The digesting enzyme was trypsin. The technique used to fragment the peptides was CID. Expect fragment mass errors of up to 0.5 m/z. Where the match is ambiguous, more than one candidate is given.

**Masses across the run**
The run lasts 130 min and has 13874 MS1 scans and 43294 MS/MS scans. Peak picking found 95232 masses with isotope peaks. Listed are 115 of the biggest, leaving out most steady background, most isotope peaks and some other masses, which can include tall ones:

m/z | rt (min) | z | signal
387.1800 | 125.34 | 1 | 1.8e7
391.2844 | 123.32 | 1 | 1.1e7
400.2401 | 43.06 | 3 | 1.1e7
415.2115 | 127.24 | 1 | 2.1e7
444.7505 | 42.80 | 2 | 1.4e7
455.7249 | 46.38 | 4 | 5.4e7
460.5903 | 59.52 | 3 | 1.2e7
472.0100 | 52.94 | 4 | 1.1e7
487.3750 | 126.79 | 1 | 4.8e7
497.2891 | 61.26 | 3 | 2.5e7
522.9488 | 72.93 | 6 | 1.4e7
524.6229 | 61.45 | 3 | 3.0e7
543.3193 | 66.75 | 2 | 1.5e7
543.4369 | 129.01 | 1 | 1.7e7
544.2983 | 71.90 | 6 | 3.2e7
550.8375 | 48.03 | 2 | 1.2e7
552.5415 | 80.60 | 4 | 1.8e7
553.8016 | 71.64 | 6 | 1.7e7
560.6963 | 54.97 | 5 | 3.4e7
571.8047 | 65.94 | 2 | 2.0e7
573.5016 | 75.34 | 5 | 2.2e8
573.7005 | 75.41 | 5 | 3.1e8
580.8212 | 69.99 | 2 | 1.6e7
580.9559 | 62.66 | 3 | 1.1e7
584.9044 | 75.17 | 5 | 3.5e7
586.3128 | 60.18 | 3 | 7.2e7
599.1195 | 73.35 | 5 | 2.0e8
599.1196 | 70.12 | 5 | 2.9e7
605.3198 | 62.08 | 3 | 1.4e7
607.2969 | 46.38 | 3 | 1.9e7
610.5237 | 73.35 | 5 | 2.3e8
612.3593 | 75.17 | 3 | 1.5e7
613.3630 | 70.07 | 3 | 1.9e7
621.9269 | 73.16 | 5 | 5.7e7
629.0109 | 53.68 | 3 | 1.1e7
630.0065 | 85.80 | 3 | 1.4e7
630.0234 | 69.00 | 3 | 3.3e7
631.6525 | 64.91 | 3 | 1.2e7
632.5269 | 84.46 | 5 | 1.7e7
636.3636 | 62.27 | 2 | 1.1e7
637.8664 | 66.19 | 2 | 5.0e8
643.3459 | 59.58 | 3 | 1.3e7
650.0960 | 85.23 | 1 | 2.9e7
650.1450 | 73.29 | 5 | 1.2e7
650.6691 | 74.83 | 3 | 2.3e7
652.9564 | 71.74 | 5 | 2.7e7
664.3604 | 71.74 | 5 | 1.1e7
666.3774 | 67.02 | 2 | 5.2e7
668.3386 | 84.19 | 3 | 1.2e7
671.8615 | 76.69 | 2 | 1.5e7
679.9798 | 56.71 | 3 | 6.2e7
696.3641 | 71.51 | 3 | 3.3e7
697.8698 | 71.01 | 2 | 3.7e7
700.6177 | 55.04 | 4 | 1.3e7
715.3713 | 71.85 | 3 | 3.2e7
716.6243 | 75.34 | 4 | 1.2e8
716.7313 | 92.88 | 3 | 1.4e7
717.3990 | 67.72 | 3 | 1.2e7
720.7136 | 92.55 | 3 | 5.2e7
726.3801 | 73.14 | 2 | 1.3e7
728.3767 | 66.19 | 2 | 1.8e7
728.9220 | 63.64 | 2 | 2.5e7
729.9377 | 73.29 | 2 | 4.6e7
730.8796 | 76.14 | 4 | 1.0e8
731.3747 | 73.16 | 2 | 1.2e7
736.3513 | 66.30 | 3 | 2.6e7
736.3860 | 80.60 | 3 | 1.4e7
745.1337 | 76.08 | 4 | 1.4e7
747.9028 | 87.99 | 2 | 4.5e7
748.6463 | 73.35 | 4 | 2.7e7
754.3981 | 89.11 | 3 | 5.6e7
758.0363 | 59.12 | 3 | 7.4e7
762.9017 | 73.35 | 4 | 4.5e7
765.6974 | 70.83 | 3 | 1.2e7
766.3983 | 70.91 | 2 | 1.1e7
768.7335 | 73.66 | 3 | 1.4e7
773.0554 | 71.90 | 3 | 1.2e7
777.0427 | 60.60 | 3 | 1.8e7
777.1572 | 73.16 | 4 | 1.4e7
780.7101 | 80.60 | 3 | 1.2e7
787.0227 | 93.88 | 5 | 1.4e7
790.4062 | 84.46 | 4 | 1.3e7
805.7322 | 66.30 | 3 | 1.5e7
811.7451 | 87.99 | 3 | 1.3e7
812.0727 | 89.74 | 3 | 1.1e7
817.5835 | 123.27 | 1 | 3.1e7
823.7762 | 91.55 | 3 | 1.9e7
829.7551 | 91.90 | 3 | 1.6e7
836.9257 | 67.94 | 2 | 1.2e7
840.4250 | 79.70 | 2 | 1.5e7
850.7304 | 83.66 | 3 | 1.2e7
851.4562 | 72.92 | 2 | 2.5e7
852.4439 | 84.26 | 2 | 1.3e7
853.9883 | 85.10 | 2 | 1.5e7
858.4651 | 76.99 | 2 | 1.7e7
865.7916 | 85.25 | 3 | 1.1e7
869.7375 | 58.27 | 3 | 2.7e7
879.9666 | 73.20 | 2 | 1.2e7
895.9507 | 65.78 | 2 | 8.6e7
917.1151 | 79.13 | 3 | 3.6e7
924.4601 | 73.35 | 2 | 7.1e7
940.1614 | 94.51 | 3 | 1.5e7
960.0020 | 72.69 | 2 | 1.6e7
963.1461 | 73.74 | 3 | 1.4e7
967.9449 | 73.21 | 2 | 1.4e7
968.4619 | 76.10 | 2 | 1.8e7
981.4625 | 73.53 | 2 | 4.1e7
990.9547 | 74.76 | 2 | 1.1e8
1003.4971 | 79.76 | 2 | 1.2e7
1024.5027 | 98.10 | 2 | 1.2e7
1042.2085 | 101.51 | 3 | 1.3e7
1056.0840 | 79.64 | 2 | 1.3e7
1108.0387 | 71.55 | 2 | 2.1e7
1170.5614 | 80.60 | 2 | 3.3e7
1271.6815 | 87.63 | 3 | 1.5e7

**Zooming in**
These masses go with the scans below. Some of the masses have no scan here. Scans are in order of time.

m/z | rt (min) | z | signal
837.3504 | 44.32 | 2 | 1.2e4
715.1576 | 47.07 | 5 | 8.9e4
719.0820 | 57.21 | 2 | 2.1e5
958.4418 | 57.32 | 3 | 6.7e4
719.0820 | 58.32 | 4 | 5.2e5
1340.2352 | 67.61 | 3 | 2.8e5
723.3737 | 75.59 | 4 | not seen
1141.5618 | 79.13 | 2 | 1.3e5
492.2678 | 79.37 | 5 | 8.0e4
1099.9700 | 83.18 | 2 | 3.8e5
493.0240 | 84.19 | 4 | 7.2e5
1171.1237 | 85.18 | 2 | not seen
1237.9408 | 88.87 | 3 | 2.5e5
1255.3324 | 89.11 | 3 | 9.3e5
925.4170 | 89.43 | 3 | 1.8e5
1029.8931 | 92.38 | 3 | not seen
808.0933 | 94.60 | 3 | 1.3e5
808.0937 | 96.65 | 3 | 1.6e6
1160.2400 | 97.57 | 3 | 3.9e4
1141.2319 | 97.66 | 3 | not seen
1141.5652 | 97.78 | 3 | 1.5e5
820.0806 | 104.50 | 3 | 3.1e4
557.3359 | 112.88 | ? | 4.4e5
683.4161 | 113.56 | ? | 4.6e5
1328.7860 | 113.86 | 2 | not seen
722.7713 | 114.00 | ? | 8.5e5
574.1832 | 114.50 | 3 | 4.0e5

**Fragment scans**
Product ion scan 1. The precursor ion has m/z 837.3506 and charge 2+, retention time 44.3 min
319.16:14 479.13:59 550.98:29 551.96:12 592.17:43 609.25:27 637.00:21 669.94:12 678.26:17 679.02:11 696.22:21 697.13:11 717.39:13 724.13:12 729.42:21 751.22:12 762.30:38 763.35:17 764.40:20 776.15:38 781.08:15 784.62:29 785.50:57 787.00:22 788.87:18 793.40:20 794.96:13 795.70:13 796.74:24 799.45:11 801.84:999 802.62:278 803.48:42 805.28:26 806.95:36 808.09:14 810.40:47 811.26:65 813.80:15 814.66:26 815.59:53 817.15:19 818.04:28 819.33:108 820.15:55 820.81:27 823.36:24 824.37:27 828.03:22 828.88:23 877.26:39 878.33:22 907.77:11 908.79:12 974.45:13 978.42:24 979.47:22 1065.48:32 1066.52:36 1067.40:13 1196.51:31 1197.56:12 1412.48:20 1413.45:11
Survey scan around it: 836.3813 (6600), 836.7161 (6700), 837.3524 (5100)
Leading candidate: TDTC[Carbamidomethyl]MSTN[Deamidated]GLLC[Carbamidomethyl]SGR
Confidence: 0.80
Close rivals: anything else - 0.20
Marked peaks: 479.13 = y4; 592.17 = y5; 609.25 = b5; 696.22 = b6; 697.13 = b6 iso1; 729.42 = y13^2+; 762.30 = y7; 763.35 = y7 iso1; 787.00 = y14^2+; 877.26 = y8; 878.33 = y8 iso1; 978.42 = y9; 1065.48 = y10; 1196.51 = y11; 1197.56 = y11 iso1

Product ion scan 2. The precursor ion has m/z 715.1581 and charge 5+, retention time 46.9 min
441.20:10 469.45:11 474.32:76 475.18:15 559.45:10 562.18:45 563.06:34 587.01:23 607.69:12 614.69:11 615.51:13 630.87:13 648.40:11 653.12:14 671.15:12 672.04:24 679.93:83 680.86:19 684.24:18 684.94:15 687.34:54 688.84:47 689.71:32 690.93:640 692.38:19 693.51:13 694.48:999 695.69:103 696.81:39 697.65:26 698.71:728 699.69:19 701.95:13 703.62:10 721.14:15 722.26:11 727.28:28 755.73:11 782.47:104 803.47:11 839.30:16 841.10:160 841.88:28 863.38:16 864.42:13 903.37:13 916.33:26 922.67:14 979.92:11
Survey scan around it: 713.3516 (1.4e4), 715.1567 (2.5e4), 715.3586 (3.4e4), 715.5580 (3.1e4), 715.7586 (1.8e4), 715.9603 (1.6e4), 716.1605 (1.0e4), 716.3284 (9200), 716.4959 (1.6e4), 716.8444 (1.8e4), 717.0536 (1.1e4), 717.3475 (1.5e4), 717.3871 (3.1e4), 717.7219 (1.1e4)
Leading candidate: not identified

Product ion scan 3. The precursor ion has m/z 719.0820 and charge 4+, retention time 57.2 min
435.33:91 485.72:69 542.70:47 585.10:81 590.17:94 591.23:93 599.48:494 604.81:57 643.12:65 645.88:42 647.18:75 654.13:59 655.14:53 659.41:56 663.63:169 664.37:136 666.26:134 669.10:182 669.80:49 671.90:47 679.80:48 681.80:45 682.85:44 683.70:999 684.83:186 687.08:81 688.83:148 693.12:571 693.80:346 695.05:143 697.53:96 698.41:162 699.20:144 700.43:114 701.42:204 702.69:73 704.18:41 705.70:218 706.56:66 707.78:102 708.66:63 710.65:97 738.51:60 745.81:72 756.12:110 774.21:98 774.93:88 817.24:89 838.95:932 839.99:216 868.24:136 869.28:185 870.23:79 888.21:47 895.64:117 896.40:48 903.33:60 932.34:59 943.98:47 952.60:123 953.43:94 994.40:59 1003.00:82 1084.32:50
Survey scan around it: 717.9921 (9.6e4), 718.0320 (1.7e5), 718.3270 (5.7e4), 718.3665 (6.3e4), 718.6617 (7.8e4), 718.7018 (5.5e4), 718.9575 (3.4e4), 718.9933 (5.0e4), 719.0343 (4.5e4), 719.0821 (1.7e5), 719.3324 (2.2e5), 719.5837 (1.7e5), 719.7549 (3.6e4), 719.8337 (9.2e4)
Leading candidate: THSDSDILTNIEDPSSH[Carbamidomethyl]VPEFSSSSK
Confidence: 0.25
Close rivals: THSDSDILTNIED[Carbamidomethyl]PSSHVPEFSSSSK - 0.05; anything else - 0.70
Positional isomers that this scan does not fully resolve.
Marked peaks (top candidate): 485.72 = b9^2+; 599.48 = b11^2+; 643.12 = b6; 756.12 = b7; 774.21 = y14^2+; 838.95 = y15^2+; 868.24 = y8; 869.28 = b8; 870.23 = b8 iso1; 895.64 = y16^2+; 952.60 = y17^2+; 1003.00 = y18^2+; 1084.32 = b10

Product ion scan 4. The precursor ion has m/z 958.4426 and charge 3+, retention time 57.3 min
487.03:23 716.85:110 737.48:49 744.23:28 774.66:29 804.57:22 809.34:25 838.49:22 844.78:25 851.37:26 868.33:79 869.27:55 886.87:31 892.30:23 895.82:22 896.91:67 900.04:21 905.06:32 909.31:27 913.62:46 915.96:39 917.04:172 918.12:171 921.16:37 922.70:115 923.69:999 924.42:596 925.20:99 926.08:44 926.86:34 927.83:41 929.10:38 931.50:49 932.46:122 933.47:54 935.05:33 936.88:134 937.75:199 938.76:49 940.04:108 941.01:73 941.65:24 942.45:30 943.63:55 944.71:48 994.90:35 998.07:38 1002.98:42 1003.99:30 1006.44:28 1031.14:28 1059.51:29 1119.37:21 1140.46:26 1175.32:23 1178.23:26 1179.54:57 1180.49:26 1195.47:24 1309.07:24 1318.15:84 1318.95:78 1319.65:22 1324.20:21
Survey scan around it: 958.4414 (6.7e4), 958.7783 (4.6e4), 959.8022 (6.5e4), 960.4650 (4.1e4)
Leading candidate: THSDSDILTNIEDPSSH[Carbamidomethyl]VPEFSSSSK
Confidence: 0.25
Close rivals: THSDSDILTNIEDPSSHVPE[Carbamidomethyl]FSSSSK - 0.10; anything else - 0.65
Positional isomers that this scan does not fully resolve.
Marked peaks (top candidate): 716.85 = y13^2+; 868.33 = y8; 1002.98 = y18^2+; 1059.51 = y19^2+; 1179.54 = b11-18; 1318.15 = y24^2+

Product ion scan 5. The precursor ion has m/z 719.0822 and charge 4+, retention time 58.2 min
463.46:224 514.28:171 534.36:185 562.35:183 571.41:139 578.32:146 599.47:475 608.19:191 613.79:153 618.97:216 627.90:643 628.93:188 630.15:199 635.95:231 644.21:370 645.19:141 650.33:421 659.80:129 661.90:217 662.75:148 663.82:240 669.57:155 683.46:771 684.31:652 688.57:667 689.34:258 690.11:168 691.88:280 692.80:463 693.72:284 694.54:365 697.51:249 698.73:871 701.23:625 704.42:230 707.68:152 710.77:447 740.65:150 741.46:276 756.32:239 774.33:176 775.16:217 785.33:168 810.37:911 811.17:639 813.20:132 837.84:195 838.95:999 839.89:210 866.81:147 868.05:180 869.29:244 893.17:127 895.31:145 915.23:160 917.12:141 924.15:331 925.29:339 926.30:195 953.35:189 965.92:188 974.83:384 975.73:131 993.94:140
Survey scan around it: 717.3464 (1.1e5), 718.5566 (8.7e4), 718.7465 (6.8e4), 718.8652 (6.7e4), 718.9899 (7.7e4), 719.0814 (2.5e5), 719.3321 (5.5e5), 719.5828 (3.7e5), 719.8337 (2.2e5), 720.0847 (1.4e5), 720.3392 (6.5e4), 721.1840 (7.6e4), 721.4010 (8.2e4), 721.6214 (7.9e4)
Leading candidate: unassigned

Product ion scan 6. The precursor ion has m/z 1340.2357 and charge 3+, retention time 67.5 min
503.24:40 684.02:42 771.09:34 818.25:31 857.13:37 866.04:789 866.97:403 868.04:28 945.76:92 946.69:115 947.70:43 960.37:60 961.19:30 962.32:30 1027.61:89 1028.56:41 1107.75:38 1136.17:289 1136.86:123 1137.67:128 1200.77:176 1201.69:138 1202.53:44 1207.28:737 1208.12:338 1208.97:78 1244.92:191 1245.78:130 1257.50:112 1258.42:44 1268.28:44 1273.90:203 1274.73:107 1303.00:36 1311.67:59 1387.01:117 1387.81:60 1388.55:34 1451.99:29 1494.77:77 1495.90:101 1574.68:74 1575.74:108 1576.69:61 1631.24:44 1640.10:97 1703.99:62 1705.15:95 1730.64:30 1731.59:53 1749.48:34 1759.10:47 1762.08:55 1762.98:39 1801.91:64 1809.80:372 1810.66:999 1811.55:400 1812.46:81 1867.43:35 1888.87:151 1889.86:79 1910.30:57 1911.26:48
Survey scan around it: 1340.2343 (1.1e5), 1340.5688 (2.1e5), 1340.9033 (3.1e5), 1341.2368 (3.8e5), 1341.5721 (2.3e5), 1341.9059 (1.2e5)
Leading candidate: SLSLPDEEC[Carbamidomethyl]SEVC[Carbamidomethyl]LEGC[Carbamidomethyl]YC[Carbamidomethyl]PPGLYQDERGDC[Carbamidomethyl]VPK
Confidence: 0.90
Marked peaks: 503.24 = y4; 684.02 = y11^2+; 866.04 = y15^2+; 945.76 = y16^2+; 960.37 = y8; 961.19 = y8 iso1; 1027.61 = y17^2+; 1107.75 = y18^2+; 1136.17 = y19^2+ or b19-18^2+; 1200.77 = y20^2+; 1207.28 = y30^3+; 1244.92 = y31^3+; 1257.50 = y21^2+; 1273.90 = y32^3+; 1387.01 = y23^2+; 1494.77 = y25^2+; 1574.68 = y26^2+; 1703.99 = y28^2+; 1809.80 = y30^2+

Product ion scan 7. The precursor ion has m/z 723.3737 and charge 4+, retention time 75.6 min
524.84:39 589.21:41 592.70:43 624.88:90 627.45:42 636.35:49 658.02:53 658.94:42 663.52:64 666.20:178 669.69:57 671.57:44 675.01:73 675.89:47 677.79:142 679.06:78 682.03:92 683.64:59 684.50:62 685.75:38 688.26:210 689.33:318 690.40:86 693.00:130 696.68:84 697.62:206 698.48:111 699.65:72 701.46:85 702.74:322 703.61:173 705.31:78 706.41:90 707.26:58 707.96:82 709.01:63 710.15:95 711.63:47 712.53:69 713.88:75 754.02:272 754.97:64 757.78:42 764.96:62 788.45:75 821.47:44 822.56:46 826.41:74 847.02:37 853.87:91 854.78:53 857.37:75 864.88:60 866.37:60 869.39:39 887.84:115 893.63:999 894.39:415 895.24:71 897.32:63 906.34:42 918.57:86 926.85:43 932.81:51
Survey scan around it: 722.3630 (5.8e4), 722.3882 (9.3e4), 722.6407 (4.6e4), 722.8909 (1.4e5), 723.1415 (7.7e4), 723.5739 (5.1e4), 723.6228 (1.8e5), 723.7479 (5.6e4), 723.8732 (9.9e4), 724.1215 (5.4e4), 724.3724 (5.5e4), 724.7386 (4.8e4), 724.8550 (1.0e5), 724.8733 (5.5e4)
Leading candidate: LVSDINRAWESLEEAEYQRELALR
Confidence: 0.99
Marked peaks: 624.88 = y10^2+; 689.33 = y11^2+; 693.00 = b12^2+; 754.02 = y12^2+; 853.87 = y14^2+; 869.39 = b8; 893.63 = y22^3+; 918.57 = y15^2+

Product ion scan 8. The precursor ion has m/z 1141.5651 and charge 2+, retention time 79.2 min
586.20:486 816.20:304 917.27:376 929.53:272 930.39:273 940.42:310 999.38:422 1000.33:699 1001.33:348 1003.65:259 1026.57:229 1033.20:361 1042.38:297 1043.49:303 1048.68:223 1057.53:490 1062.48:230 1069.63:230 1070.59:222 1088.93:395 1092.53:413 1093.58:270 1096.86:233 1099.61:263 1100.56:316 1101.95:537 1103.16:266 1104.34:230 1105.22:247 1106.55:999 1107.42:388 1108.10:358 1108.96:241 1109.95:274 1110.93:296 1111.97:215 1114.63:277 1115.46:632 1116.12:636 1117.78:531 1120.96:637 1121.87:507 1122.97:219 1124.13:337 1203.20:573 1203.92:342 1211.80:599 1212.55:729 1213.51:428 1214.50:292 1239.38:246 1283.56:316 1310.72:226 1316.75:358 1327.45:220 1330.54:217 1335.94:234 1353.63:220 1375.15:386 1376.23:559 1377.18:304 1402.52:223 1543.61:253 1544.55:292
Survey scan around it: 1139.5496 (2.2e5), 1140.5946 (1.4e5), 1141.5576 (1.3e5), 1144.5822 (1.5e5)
Leading candidate: APPEGDSDLATWLLTEPDVQK
Confidence: 0.85
Close rivals: PAPEGDSDLATWLLTEPDVQK - 0.05
Two adjacent residues could be the other way round.
Marked peaks (top candidate): 586.20 = y5; 816.20 = y7; 929.53 = y8; 1042.38 = y9; 1048.68 = y19-18^2+; 1057.53 = y19^2+; 1353.63 = b13

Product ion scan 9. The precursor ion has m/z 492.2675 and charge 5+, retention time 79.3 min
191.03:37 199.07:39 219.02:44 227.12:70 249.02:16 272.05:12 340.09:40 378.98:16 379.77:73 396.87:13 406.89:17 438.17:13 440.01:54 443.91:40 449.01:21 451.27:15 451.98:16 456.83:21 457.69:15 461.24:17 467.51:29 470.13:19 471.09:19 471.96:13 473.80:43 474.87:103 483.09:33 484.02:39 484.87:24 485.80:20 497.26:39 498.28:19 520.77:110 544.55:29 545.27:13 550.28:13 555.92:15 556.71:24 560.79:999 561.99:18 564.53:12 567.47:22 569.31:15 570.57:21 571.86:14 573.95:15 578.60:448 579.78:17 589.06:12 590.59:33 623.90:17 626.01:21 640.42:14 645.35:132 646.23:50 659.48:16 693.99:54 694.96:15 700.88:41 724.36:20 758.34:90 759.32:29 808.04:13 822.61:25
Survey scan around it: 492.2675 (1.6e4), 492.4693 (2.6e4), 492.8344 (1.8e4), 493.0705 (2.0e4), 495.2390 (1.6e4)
Leading candidate: FAC[Carbamidomethyl]FERTVEALYKFVVPKPR
Confidence: 0.90
Marked peaks: 191.03 = a2; 219.02 = b2; 497.26 = y4; 578.60 = y5-18; 579.78 = y5-18 iso1

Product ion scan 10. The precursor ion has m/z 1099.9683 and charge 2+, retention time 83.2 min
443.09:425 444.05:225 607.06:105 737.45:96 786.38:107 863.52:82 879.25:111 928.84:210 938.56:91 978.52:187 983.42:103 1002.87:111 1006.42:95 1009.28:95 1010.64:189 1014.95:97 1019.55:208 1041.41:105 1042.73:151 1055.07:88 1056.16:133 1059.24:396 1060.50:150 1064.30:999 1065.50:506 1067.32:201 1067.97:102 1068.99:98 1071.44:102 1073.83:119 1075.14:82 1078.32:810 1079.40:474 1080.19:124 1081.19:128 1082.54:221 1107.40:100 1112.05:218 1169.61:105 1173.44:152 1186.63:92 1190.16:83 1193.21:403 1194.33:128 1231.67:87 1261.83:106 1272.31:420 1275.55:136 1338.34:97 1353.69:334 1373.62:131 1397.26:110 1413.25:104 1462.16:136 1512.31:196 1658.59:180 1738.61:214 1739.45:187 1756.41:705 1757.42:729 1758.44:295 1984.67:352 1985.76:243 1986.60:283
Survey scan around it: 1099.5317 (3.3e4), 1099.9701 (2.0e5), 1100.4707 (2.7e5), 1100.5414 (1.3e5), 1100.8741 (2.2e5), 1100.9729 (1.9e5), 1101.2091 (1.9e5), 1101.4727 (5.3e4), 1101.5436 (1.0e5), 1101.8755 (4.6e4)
Leading candidate: VTFDEEN[Deamidated]GLDEYDEVPMPV
Confidence: 0.65
Close rivals: anything else - 0.35
Marked peaks: 443.09 = y4; 786.38 = y7; 1006.42 = b9; 1078.32 = y9; 1079.40 = y9 iso1; 1193.21 = y10; 1194.33 = y10 iso1; 1738.61 = b15-18; 1739.45 = b15-18 iso1; 1756.41 = b15; 1757.42 = b15 iso1; 1984.67 = b17; 1985.76 = b17 iso1

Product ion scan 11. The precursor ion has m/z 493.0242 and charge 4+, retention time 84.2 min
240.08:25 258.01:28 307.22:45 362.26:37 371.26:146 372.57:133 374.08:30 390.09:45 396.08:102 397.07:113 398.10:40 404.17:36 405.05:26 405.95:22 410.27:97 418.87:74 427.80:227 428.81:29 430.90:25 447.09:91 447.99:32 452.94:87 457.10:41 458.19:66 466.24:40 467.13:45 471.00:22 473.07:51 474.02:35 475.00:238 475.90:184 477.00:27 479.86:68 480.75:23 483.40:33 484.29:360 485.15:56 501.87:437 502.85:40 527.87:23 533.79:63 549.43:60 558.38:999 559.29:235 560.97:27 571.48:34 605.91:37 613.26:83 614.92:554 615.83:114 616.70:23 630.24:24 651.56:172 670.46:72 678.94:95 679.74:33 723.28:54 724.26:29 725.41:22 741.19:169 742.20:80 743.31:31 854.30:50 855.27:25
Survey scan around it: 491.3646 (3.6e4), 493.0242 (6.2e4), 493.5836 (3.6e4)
Leading candidate: QEIIEQLLSNIFHKEK
Confidence: 0.99
Marked peaks: 240.08 = b2-18; 371.26 = b3; 372.57 = y9^3+; 404.17 = y3; 410.27 = y10^3+; 427.80 = b7^2+; 452.94 = y11^3+; 484.29 = b4 or b8^2+; 501.87 = y8^2+; 558.38 = y9^2+; 613.26 = b5; 614.92 = y10^2+; 678.94 = y11^2+; 741.19 = b6; 742.20 = b6 iso1; 854.30 = b7; 855.27 = b7 iso1

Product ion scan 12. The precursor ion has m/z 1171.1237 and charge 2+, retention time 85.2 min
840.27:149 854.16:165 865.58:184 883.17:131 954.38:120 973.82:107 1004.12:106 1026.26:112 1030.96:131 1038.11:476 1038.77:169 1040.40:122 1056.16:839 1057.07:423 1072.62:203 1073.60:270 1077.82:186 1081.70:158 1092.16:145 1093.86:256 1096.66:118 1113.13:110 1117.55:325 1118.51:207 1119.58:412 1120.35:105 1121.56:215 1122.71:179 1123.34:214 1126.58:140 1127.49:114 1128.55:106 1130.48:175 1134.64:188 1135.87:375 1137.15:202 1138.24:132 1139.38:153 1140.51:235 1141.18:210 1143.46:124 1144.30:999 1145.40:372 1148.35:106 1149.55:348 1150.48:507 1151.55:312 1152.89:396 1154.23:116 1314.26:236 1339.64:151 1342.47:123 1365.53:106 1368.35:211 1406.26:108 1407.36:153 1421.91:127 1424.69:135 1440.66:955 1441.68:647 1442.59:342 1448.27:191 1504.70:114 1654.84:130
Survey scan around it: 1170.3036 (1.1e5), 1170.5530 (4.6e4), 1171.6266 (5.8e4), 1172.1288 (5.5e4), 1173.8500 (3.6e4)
Leading candidate: ADNSVSLTIPLLYDAELHLTR
Confidence: 0.90
Marked peaks: 954.38 = y8; 1117.55 = y9; 1118.51 = y9 iso1; 1135.87 = y20^2+; 1440.66 = y12; 1441.68 = y12 iso1; 1654.84 = y14

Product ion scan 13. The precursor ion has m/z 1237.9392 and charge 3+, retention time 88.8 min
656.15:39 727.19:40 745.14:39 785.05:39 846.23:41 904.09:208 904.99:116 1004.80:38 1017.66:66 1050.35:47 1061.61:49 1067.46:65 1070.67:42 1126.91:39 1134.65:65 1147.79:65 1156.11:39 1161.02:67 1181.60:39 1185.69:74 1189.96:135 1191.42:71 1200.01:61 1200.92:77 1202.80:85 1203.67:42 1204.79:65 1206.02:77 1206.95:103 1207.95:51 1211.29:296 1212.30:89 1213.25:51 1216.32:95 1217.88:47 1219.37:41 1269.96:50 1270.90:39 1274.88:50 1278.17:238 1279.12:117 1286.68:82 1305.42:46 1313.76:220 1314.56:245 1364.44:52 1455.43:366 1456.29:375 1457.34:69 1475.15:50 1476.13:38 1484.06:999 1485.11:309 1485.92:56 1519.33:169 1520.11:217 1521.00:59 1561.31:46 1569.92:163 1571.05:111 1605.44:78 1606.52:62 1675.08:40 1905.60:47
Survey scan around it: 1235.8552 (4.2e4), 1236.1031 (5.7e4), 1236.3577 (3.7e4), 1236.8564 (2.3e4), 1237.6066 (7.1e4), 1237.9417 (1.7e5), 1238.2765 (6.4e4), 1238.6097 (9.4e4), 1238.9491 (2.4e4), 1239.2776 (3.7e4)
Leading candidate: GLSDEATAGPSVAGTEFSNIPGLLAIEHELQQDSEK isolated at M+1
Confidence: 0.90
Marked peaks: 745.14 = b8; 904.09 = y16^2+; 1017.66 = y18^2+; 1067.46 = b12-18; 1189.96 = y21-18^2+; 1278.17 = y23^2+; 1286.68 = a15; 1313.76 = y24^2+; 1314.56 = b15; 1455.43 = y27^2+; 1484.06 = y28^2+; 1519.33 = y29^2+; 1569.92 = y30^2+; 1605.44 = y31^2+; 1675.08 = b33^2+

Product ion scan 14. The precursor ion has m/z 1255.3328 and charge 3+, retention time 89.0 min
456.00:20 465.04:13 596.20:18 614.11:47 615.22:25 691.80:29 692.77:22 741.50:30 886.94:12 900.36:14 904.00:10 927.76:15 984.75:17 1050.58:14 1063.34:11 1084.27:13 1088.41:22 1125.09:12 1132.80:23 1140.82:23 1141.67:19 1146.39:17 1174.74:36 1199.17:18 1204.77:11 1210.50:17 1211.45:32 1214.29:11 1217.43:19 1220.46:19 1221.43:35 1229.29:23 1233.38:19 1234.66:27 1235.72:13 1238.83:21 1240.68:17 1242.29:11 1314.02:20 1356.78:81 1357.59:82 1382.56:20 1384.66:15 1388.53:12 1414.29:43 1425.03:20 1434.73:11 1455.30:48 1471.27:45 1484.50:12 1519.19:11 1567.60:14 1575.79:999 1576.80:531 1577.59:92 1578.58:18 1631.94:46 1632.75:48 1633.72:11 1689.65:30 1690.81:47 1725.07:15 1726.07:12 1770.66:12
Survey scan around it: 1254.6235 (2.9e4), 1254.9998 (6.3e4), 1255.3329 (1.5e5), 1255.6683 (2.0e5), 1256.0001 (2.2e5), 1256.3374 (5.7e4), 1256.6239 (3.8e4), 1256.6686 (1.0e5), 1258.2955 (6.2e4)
Leading candidate: VGSAADIPINISETDLSLLTATVVPPSGREEPC[Carbamidomethyl]LLK isolated at M+1
Confidence: 0.40
Close rivals: anything else - 0.60
Marked peaks: 691.80 = y12^2+; 1088.41 = y30^3+; 1140.82 = y21^2+; 1356.78 = y25^2+; 1382.56 = y12; 1575.79 = y29^2+; 1631.94 = y30^2+; 1689.65 = y31^2+

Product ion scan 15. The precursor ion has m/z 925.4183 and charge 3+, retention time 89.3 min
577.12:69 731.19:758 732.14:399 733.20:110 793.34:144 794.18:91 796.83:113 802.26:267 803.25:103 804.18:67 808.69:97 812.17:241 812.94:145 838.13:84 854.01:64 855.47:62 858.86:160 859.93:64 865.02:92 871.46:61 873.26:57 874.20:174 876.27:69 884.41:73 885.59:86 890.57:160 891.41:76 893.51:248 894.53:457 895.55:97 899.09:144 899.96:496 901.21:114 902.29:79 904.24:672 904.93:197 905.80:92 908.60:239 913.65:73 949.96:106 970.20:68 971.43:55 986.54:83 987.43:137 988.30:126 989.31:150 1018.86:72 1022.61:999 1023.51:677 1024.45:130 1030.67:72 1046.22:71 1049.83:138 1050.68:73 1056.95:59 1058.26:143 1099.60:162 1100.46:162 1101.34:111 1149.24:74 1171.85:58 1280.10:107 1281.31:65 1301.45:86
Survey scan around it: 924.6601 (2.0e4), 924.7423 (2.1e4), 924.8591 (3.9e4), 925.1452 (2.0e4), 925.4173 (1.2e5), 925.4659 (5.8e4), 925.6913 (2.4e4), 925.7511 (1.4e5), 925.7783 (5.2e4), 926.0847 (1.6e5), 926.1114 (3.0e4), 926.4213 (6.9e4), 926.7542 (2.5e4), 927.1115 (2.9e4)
Leading candidate: [Carbamidomethyl]-FGQDFSTFLEAGVEMAGQAPSQEDR
Confidence: 0.35
Close rivals: anything else - 0.65
Marked peaks: 731.19 = y6; 732.14 = y6 iso1; 793.34 = b14^2+; 802.26 = y7; 803.25 = y7 iso1; 838.13 = y16^2+; 858.86 = b15^2+; 894.53 = y17^2+ or b16^2+; 987.43 = y9 or b8; 1022.61 = b19^2+; 1058.26 = y10

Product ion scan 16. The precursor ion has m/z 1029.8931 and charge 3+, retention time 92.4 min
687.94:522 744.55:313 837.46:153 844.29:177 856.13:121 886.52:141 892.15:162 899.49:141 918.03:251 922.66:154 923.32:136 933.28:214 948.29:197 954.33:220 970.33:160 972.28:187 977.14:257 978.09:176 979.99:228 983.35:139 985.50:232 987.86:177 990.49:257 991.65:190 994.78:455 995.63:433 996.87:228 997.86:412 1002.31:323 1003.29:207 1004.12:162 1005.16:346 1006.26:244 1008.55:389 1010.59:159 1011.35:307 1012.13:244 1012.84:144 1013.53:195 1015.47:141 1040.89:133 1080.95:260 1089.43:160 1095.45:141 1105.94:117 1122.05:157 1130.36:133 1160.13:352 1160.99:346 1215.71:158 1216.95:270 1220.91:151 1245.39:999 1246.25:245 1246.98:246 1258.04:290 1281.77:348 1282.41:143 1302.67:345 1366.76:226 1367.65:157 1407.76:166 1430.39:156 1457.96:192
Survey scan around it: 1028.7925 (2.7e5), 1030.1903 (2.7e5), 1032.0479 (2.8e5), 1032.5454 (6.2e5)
Leading candidate: NLQELGLNQNQLSFLPANLFSSLRELK isolated at M+1
Confidence: 0.60
Close rivals: anything else - 0.40
Marked peaks: 687.94 = y12^2+; 744.55 = y13^2+; 918.03 = y16^2+; 997.86 = b18^2+; 1010.59 = b9; 1160.13 = y20^2+; 1216.95 = y21^2+; 1245.39 = y22^2+; 1430.39 = y25^2+

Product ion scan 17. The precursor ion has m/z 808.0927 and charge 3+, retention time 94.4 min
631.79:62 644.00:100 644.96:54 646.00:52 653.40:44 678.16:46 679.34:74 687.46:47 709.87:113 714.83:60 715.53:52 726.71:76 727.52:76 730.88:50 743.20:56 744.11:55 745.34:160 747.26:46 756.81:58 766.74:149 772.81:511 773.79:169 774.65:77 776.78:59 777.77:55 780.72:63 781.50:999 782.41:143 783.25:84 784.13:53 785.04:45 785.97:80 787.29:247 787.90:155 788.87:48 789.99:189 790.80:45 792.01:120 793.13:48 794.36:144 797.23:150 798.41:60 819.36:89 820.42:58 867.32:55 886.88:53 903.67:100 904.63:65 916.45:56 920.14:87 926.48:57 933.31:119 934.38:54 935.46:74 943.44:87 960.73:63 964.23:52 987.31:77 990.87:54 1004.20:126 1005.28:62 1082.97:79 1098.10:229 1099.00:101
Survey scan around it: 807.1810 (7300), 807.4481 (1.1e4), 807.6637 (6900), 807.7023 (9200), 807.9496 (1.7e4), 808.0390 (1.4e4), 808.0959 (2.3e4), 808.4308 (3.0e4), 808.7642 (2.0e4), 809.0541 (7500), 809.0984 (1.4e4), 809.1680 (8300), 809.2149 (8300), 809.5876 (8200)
Leading candidate: not identified

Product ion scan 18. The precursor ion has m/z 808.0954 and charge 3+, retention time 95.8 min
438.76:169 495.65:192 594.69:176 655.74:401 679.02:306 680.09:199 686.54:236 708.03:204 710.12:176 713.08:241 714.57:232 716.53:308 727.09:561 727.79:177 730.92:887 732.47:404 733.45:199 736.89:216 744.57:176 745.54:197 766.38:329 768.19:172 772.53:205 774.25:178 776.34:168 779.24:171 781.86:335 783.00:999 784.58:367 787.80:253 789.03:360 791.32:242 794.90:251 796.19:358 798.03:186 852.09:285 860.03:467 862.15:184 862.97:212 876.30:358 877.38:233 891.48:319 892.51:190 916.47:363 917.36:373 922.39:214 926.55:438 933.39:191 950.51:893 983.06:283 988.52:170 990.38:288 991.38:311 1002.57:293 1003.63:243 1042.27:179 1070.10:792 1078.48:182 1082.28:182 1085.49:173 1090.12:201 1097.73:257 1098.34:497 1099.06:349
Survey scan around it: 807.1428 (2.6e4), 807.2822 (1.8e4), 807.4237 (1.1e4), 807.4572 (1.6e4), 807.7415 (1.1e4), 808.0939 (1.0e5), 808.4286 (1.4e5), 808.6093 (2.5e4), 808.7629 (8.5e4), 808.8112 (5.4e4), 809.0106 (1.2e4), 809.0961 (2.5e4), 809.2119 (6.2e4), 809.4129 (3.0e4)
Leading candidate: [Carbamidomethyl]-GAVPYVQAFDSLLANPVAEYLK
Confidence: 0.15
Close rivals: GAVPYVQAFDSLLANPVAE[Carbamidomethyl]YLK - 0.10; anything else - 0.75
Positional isomers that this scan does not fully resolve.
Marked peaks (top candidate): 710.12 = b13^2+; 745.54 = b14^2+; 772.53 = b7; 891.48 = b17-18^2+; 933.39 = y8; 990.38 = b9; 1082.28 = b20^2+

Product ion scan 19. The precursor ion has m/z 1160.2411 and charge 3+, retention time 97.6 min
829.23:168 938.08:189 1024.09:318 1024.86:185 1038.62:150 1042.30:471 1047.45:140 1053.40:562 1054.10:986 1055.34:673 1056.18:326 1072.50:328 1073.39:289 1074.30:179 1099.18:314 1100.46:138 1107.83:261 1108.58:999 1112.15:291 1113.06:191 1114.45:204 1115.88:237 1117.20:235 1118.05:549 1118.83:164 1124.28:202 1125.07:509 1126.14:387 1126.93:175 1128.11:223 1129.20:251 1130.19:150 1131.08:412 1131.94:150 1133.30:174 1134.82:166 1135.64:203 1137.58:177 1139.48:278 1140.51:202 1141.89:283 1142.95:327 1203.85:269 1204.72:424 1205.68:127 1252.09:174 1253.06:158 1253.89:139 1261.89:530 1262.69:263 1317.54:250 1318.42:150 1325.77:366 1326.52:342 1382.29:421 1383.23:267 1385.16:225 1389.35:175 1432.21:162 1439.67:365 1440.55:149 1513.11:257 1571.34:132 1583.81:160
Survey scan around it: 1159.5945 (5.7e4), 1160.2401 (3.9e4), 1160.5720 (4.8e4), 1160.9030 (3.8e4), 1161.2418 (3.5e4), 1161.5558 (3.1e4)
Leading candidate: [Carbamidomethyl]-APNDFNLQDFNVGDYIQAVLDRNLAENISR
Confidence: 0.30
Close rivals: anything else - 0.70
Marked peaks: 829.23 = b7; 938.08 = y16^2+; 1024.09 = y18^2+; 1047.45 = y27^3+; 1072.50 = y9 or b9; 1131.08 = y20^2+; 1261.89 = y22^2+; 1325.77 = y23^2+; 1382.29 = y24^2+; 1439.67 = y25^2+; 1513.11 = y26^2+

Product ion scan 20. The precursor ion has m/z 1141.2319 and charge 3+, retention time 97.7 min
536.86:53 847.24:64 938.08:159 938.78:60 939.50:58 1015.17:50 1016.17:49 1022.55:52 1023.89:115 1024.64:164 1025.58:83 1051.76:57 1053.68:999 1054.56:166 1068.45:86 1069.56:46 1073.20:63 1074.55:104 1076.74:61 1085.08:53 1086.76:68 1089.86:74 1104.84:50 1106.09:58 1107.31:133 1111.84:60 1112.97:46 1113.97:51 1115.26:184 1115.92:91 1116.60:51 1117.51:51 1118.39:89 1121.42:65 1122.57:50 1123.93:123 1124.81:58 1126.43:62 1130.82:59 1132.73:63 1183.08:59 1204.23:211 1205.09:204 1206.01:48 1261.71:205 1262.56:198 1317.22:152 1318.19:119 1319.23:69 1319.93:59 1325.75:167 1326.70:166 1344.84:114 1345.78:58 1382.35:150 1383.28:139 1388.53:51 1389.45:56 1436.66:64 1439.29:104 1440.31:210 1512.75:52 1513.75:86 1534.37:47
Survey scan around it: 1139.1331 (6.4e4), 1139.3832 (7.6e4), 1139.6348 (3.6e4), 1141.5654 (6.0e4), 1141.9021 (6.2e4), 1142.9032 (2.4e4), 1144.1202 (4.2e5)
Leading candidate: APNDFNLQDFNVGDYIQAVLDRNLAENISR
Confidence: 0.90
Marked peaks: 536.86 = y9^2+; 938.08 = y16^2+; 1023.89 = y18^2+; 1118.39 = b20^2+; 1130.82 = y20^2+; 1204.23 = y21^2+; 1261.71 = y22^2+; 1325.75 = y23^2+; 1382.35 = y24^2+; 1439.29 = y25^2+; 1512.75 = y26^2+

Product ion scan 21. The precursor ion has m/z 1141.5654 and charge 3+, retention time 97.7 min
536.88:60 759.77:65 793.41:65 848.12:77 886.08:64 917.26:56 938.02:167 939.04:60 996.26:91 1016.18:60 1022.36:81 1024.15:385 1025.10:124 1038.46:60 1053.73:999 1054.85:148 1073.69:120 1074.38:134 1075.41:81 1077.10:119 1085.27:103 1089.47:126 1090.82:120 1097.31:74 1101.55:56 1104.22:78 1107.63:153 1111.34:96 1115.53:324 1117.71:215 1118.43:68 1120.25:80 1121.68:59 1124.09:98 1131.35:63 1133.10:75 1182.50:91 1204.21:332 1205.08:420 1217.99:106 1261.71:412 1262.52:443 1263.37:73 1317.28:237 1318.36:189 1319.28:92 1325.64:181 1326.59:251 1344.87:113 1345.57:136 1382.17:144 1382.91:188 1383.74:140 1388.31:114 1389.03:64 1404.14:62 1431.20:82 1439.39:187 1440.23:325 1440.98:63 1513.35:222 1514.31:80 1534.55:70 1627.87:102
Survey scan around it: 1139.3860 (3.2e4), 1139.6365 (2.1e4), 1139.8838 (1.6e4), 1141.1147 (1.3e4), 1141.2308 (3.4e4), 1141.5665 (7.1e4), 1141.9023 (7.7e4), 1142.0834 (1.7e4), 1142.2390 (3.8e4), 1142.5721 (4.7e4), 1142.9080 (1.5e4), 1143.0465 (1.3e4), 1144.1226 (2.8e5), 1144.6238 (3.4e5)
Leading candidate: APNDFNLQDFNVGDYIQAVLDRNLAENISR isolated at M+1
Confidence: 0.65
Close rivals: APNDFN[Deamidated]LQDFNVGDYIQAVLDRNLAENISR - 0.15; anything else - 0.20
Marked peaks (top candidate): 536.88 = y9^2+; 938.02 = y16^2+; 1024.15 = y18^2+; 1073.69 = y19^2+; 1085.27 = y28^3+; 1121.68 = y20-18^2+; 1204.21 = y21^2+; 1261.71 = y22^2+; 1325.64 = y23^2+; 1382.17 = y24^2+; 1439.39 = y25^2+

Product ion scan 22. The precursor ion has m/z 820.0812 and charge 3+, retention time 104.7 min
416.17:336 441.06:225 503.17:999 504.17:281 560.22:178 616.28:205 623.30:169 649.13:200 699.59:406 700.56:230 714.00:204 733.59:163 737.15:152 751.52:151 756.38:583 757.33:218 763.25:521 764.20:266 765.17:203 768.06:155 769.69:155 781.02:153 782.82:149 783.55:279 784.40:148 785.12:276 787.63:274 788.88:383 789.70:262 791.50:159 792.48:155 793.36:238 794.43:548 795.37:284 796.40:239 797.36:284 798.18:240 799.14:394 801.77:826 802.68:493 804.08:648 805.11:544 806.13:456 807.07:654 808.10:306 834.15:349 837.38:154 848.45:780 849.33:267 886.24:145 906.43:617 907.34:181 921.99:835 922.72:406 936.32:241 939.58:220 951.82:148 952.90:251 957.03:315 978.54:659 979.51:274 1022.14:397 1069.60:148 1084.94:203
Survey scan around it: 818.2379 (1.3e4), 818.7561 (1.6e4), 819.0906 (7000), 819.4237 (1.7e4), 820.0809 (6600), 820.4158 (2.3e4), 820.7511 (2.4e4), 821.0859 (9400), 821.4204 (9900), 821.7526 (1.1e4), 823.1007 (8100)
Leading candidate: [Carbamidomethyl]-TMADSSYASEVQAILAFLSLQR
Confidence: 0.35
Close rivals: anything else - 0.65
Marked peaks: 416.17 = y3; 503.17 = y4; 504.17 = y4 iso1; 616.28 = y5; 699.59 = b13^2+; 756.38 = b14^2+; 763.25 = y6; 764.20 = y6 iso1; 834.15 = y7; 848.45 = b16^2+; 921.99 = b17^2+; 978.54 = b18^2+; 1022.14 = b19^2+; 1069.60 = b20-18^2+; 1084.94 = y20^2+

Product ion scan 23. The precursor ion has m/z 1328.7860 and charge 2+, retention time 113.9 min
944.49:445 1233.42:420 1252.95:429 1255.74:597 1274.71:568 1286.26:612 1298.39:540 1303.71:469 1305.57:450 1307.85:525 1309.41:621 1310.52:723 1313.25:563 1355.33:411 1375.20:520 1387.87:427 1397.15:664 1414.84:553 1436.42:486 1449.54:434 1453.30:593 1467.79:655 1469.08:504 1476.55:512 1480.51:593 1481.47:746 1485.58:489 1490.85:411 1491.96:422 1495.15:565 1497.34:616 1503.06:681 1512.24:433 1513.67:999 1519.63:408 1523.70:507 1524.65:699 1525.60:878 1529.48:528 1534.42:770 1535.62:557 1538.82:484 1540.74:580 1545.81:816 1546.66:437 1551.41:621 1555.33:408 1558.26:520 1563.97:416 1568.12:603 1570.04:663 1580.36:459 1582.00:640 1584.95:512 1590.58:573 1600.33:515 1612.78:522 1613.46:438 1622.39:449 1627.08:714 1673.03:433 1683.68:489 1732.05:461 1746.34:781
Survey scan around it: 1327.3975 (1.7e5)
Leading candidate: unidentified

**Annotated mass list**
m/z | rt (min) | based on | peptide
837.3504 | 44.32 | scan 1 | TDTC[Carbamidomethyl]MSTN[Deamidated]GLLC[Carbamidomethyl]SGR (uncertain)
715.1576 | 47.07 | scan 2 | unknown
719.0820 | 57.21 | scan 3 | THSDSDILTNIEDPSSH[Carbamidomethyl]VPEFSSSSK (only a guess)
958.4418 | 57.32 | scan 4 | THSDSDILTNIEDPSSH[Carbamidomethyl]VPEFSSSSK (only a guess)
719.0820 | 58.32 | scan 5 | unknown
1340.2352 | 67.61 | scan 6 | SLSLPDEEC[Carbamidomethyl]SEVC[Carbamidomethyl]LEGC[Carbamidomethyl]YC[Carbamidomethyl]PPGLYQDERGDC[Carbamidomethyl]VPK
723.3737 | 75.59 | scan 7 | LVSDINRAWESLEEAEYQRELALR
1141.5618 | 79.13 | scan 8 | APPEGDSDLATWLLTEPDVQK
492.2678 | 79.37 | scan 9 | FAC[Carbamidomethyl]FERTVEALYKFVVPKPR
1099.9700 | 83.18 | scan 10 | VTFDEEN[Deamidated]GLDEYDEVPMPV (uncertain)
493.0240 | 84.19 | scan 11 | QEIIEQLLSNIFHKEK
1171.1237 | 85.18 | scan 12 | ADNSVSLTIPLLYDAELHLTR
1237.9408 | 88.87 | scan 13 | GLSDEATAGPSVAGTEFSNIPGLLAIEHELQQDSEK isolated at M+1
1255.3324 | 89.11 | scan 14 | VGSAADIPINISETDLSLLTATVVPPSGREEPC[Carbamidomethyl]LLK isolated at M+1 (only a guess)
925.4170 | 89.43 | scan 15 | [Carbamidomethyl]-FGQDFSTFLEAGVEMAGQAPSQEDR (only a guess)
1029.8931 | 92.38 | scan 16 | NLQELGLNQNQLSFLPANLFSSLRELK isolated at M+1 (uncertain)
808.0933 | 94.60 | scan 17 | unknown
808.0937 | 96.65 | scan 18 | [Carbamidomethyl]-GAVPYVQAFDSLLANPVAEYLK (only a guess)
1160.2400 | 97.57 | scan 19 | [Carbamidomethyl]-APNDFNLQDFNVGDYIQAVLDRNLAENISR (only a guess)
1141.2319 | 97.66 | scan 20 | APNDFNLQDFNVGDYIQAVLDRNLAENISR
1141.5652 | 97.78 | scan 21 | APNDFNLQDFNVGDYIQAVLDRNLAENISR isolated at M+1 (modification uncertain)
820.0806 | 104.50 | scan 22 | [Carbamidomethyl]-TMADSSYASEVQAILAFLSLQR (only a guess)
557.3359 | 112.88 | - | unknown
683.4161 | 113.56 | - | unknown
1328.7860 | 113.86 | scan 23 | unknown
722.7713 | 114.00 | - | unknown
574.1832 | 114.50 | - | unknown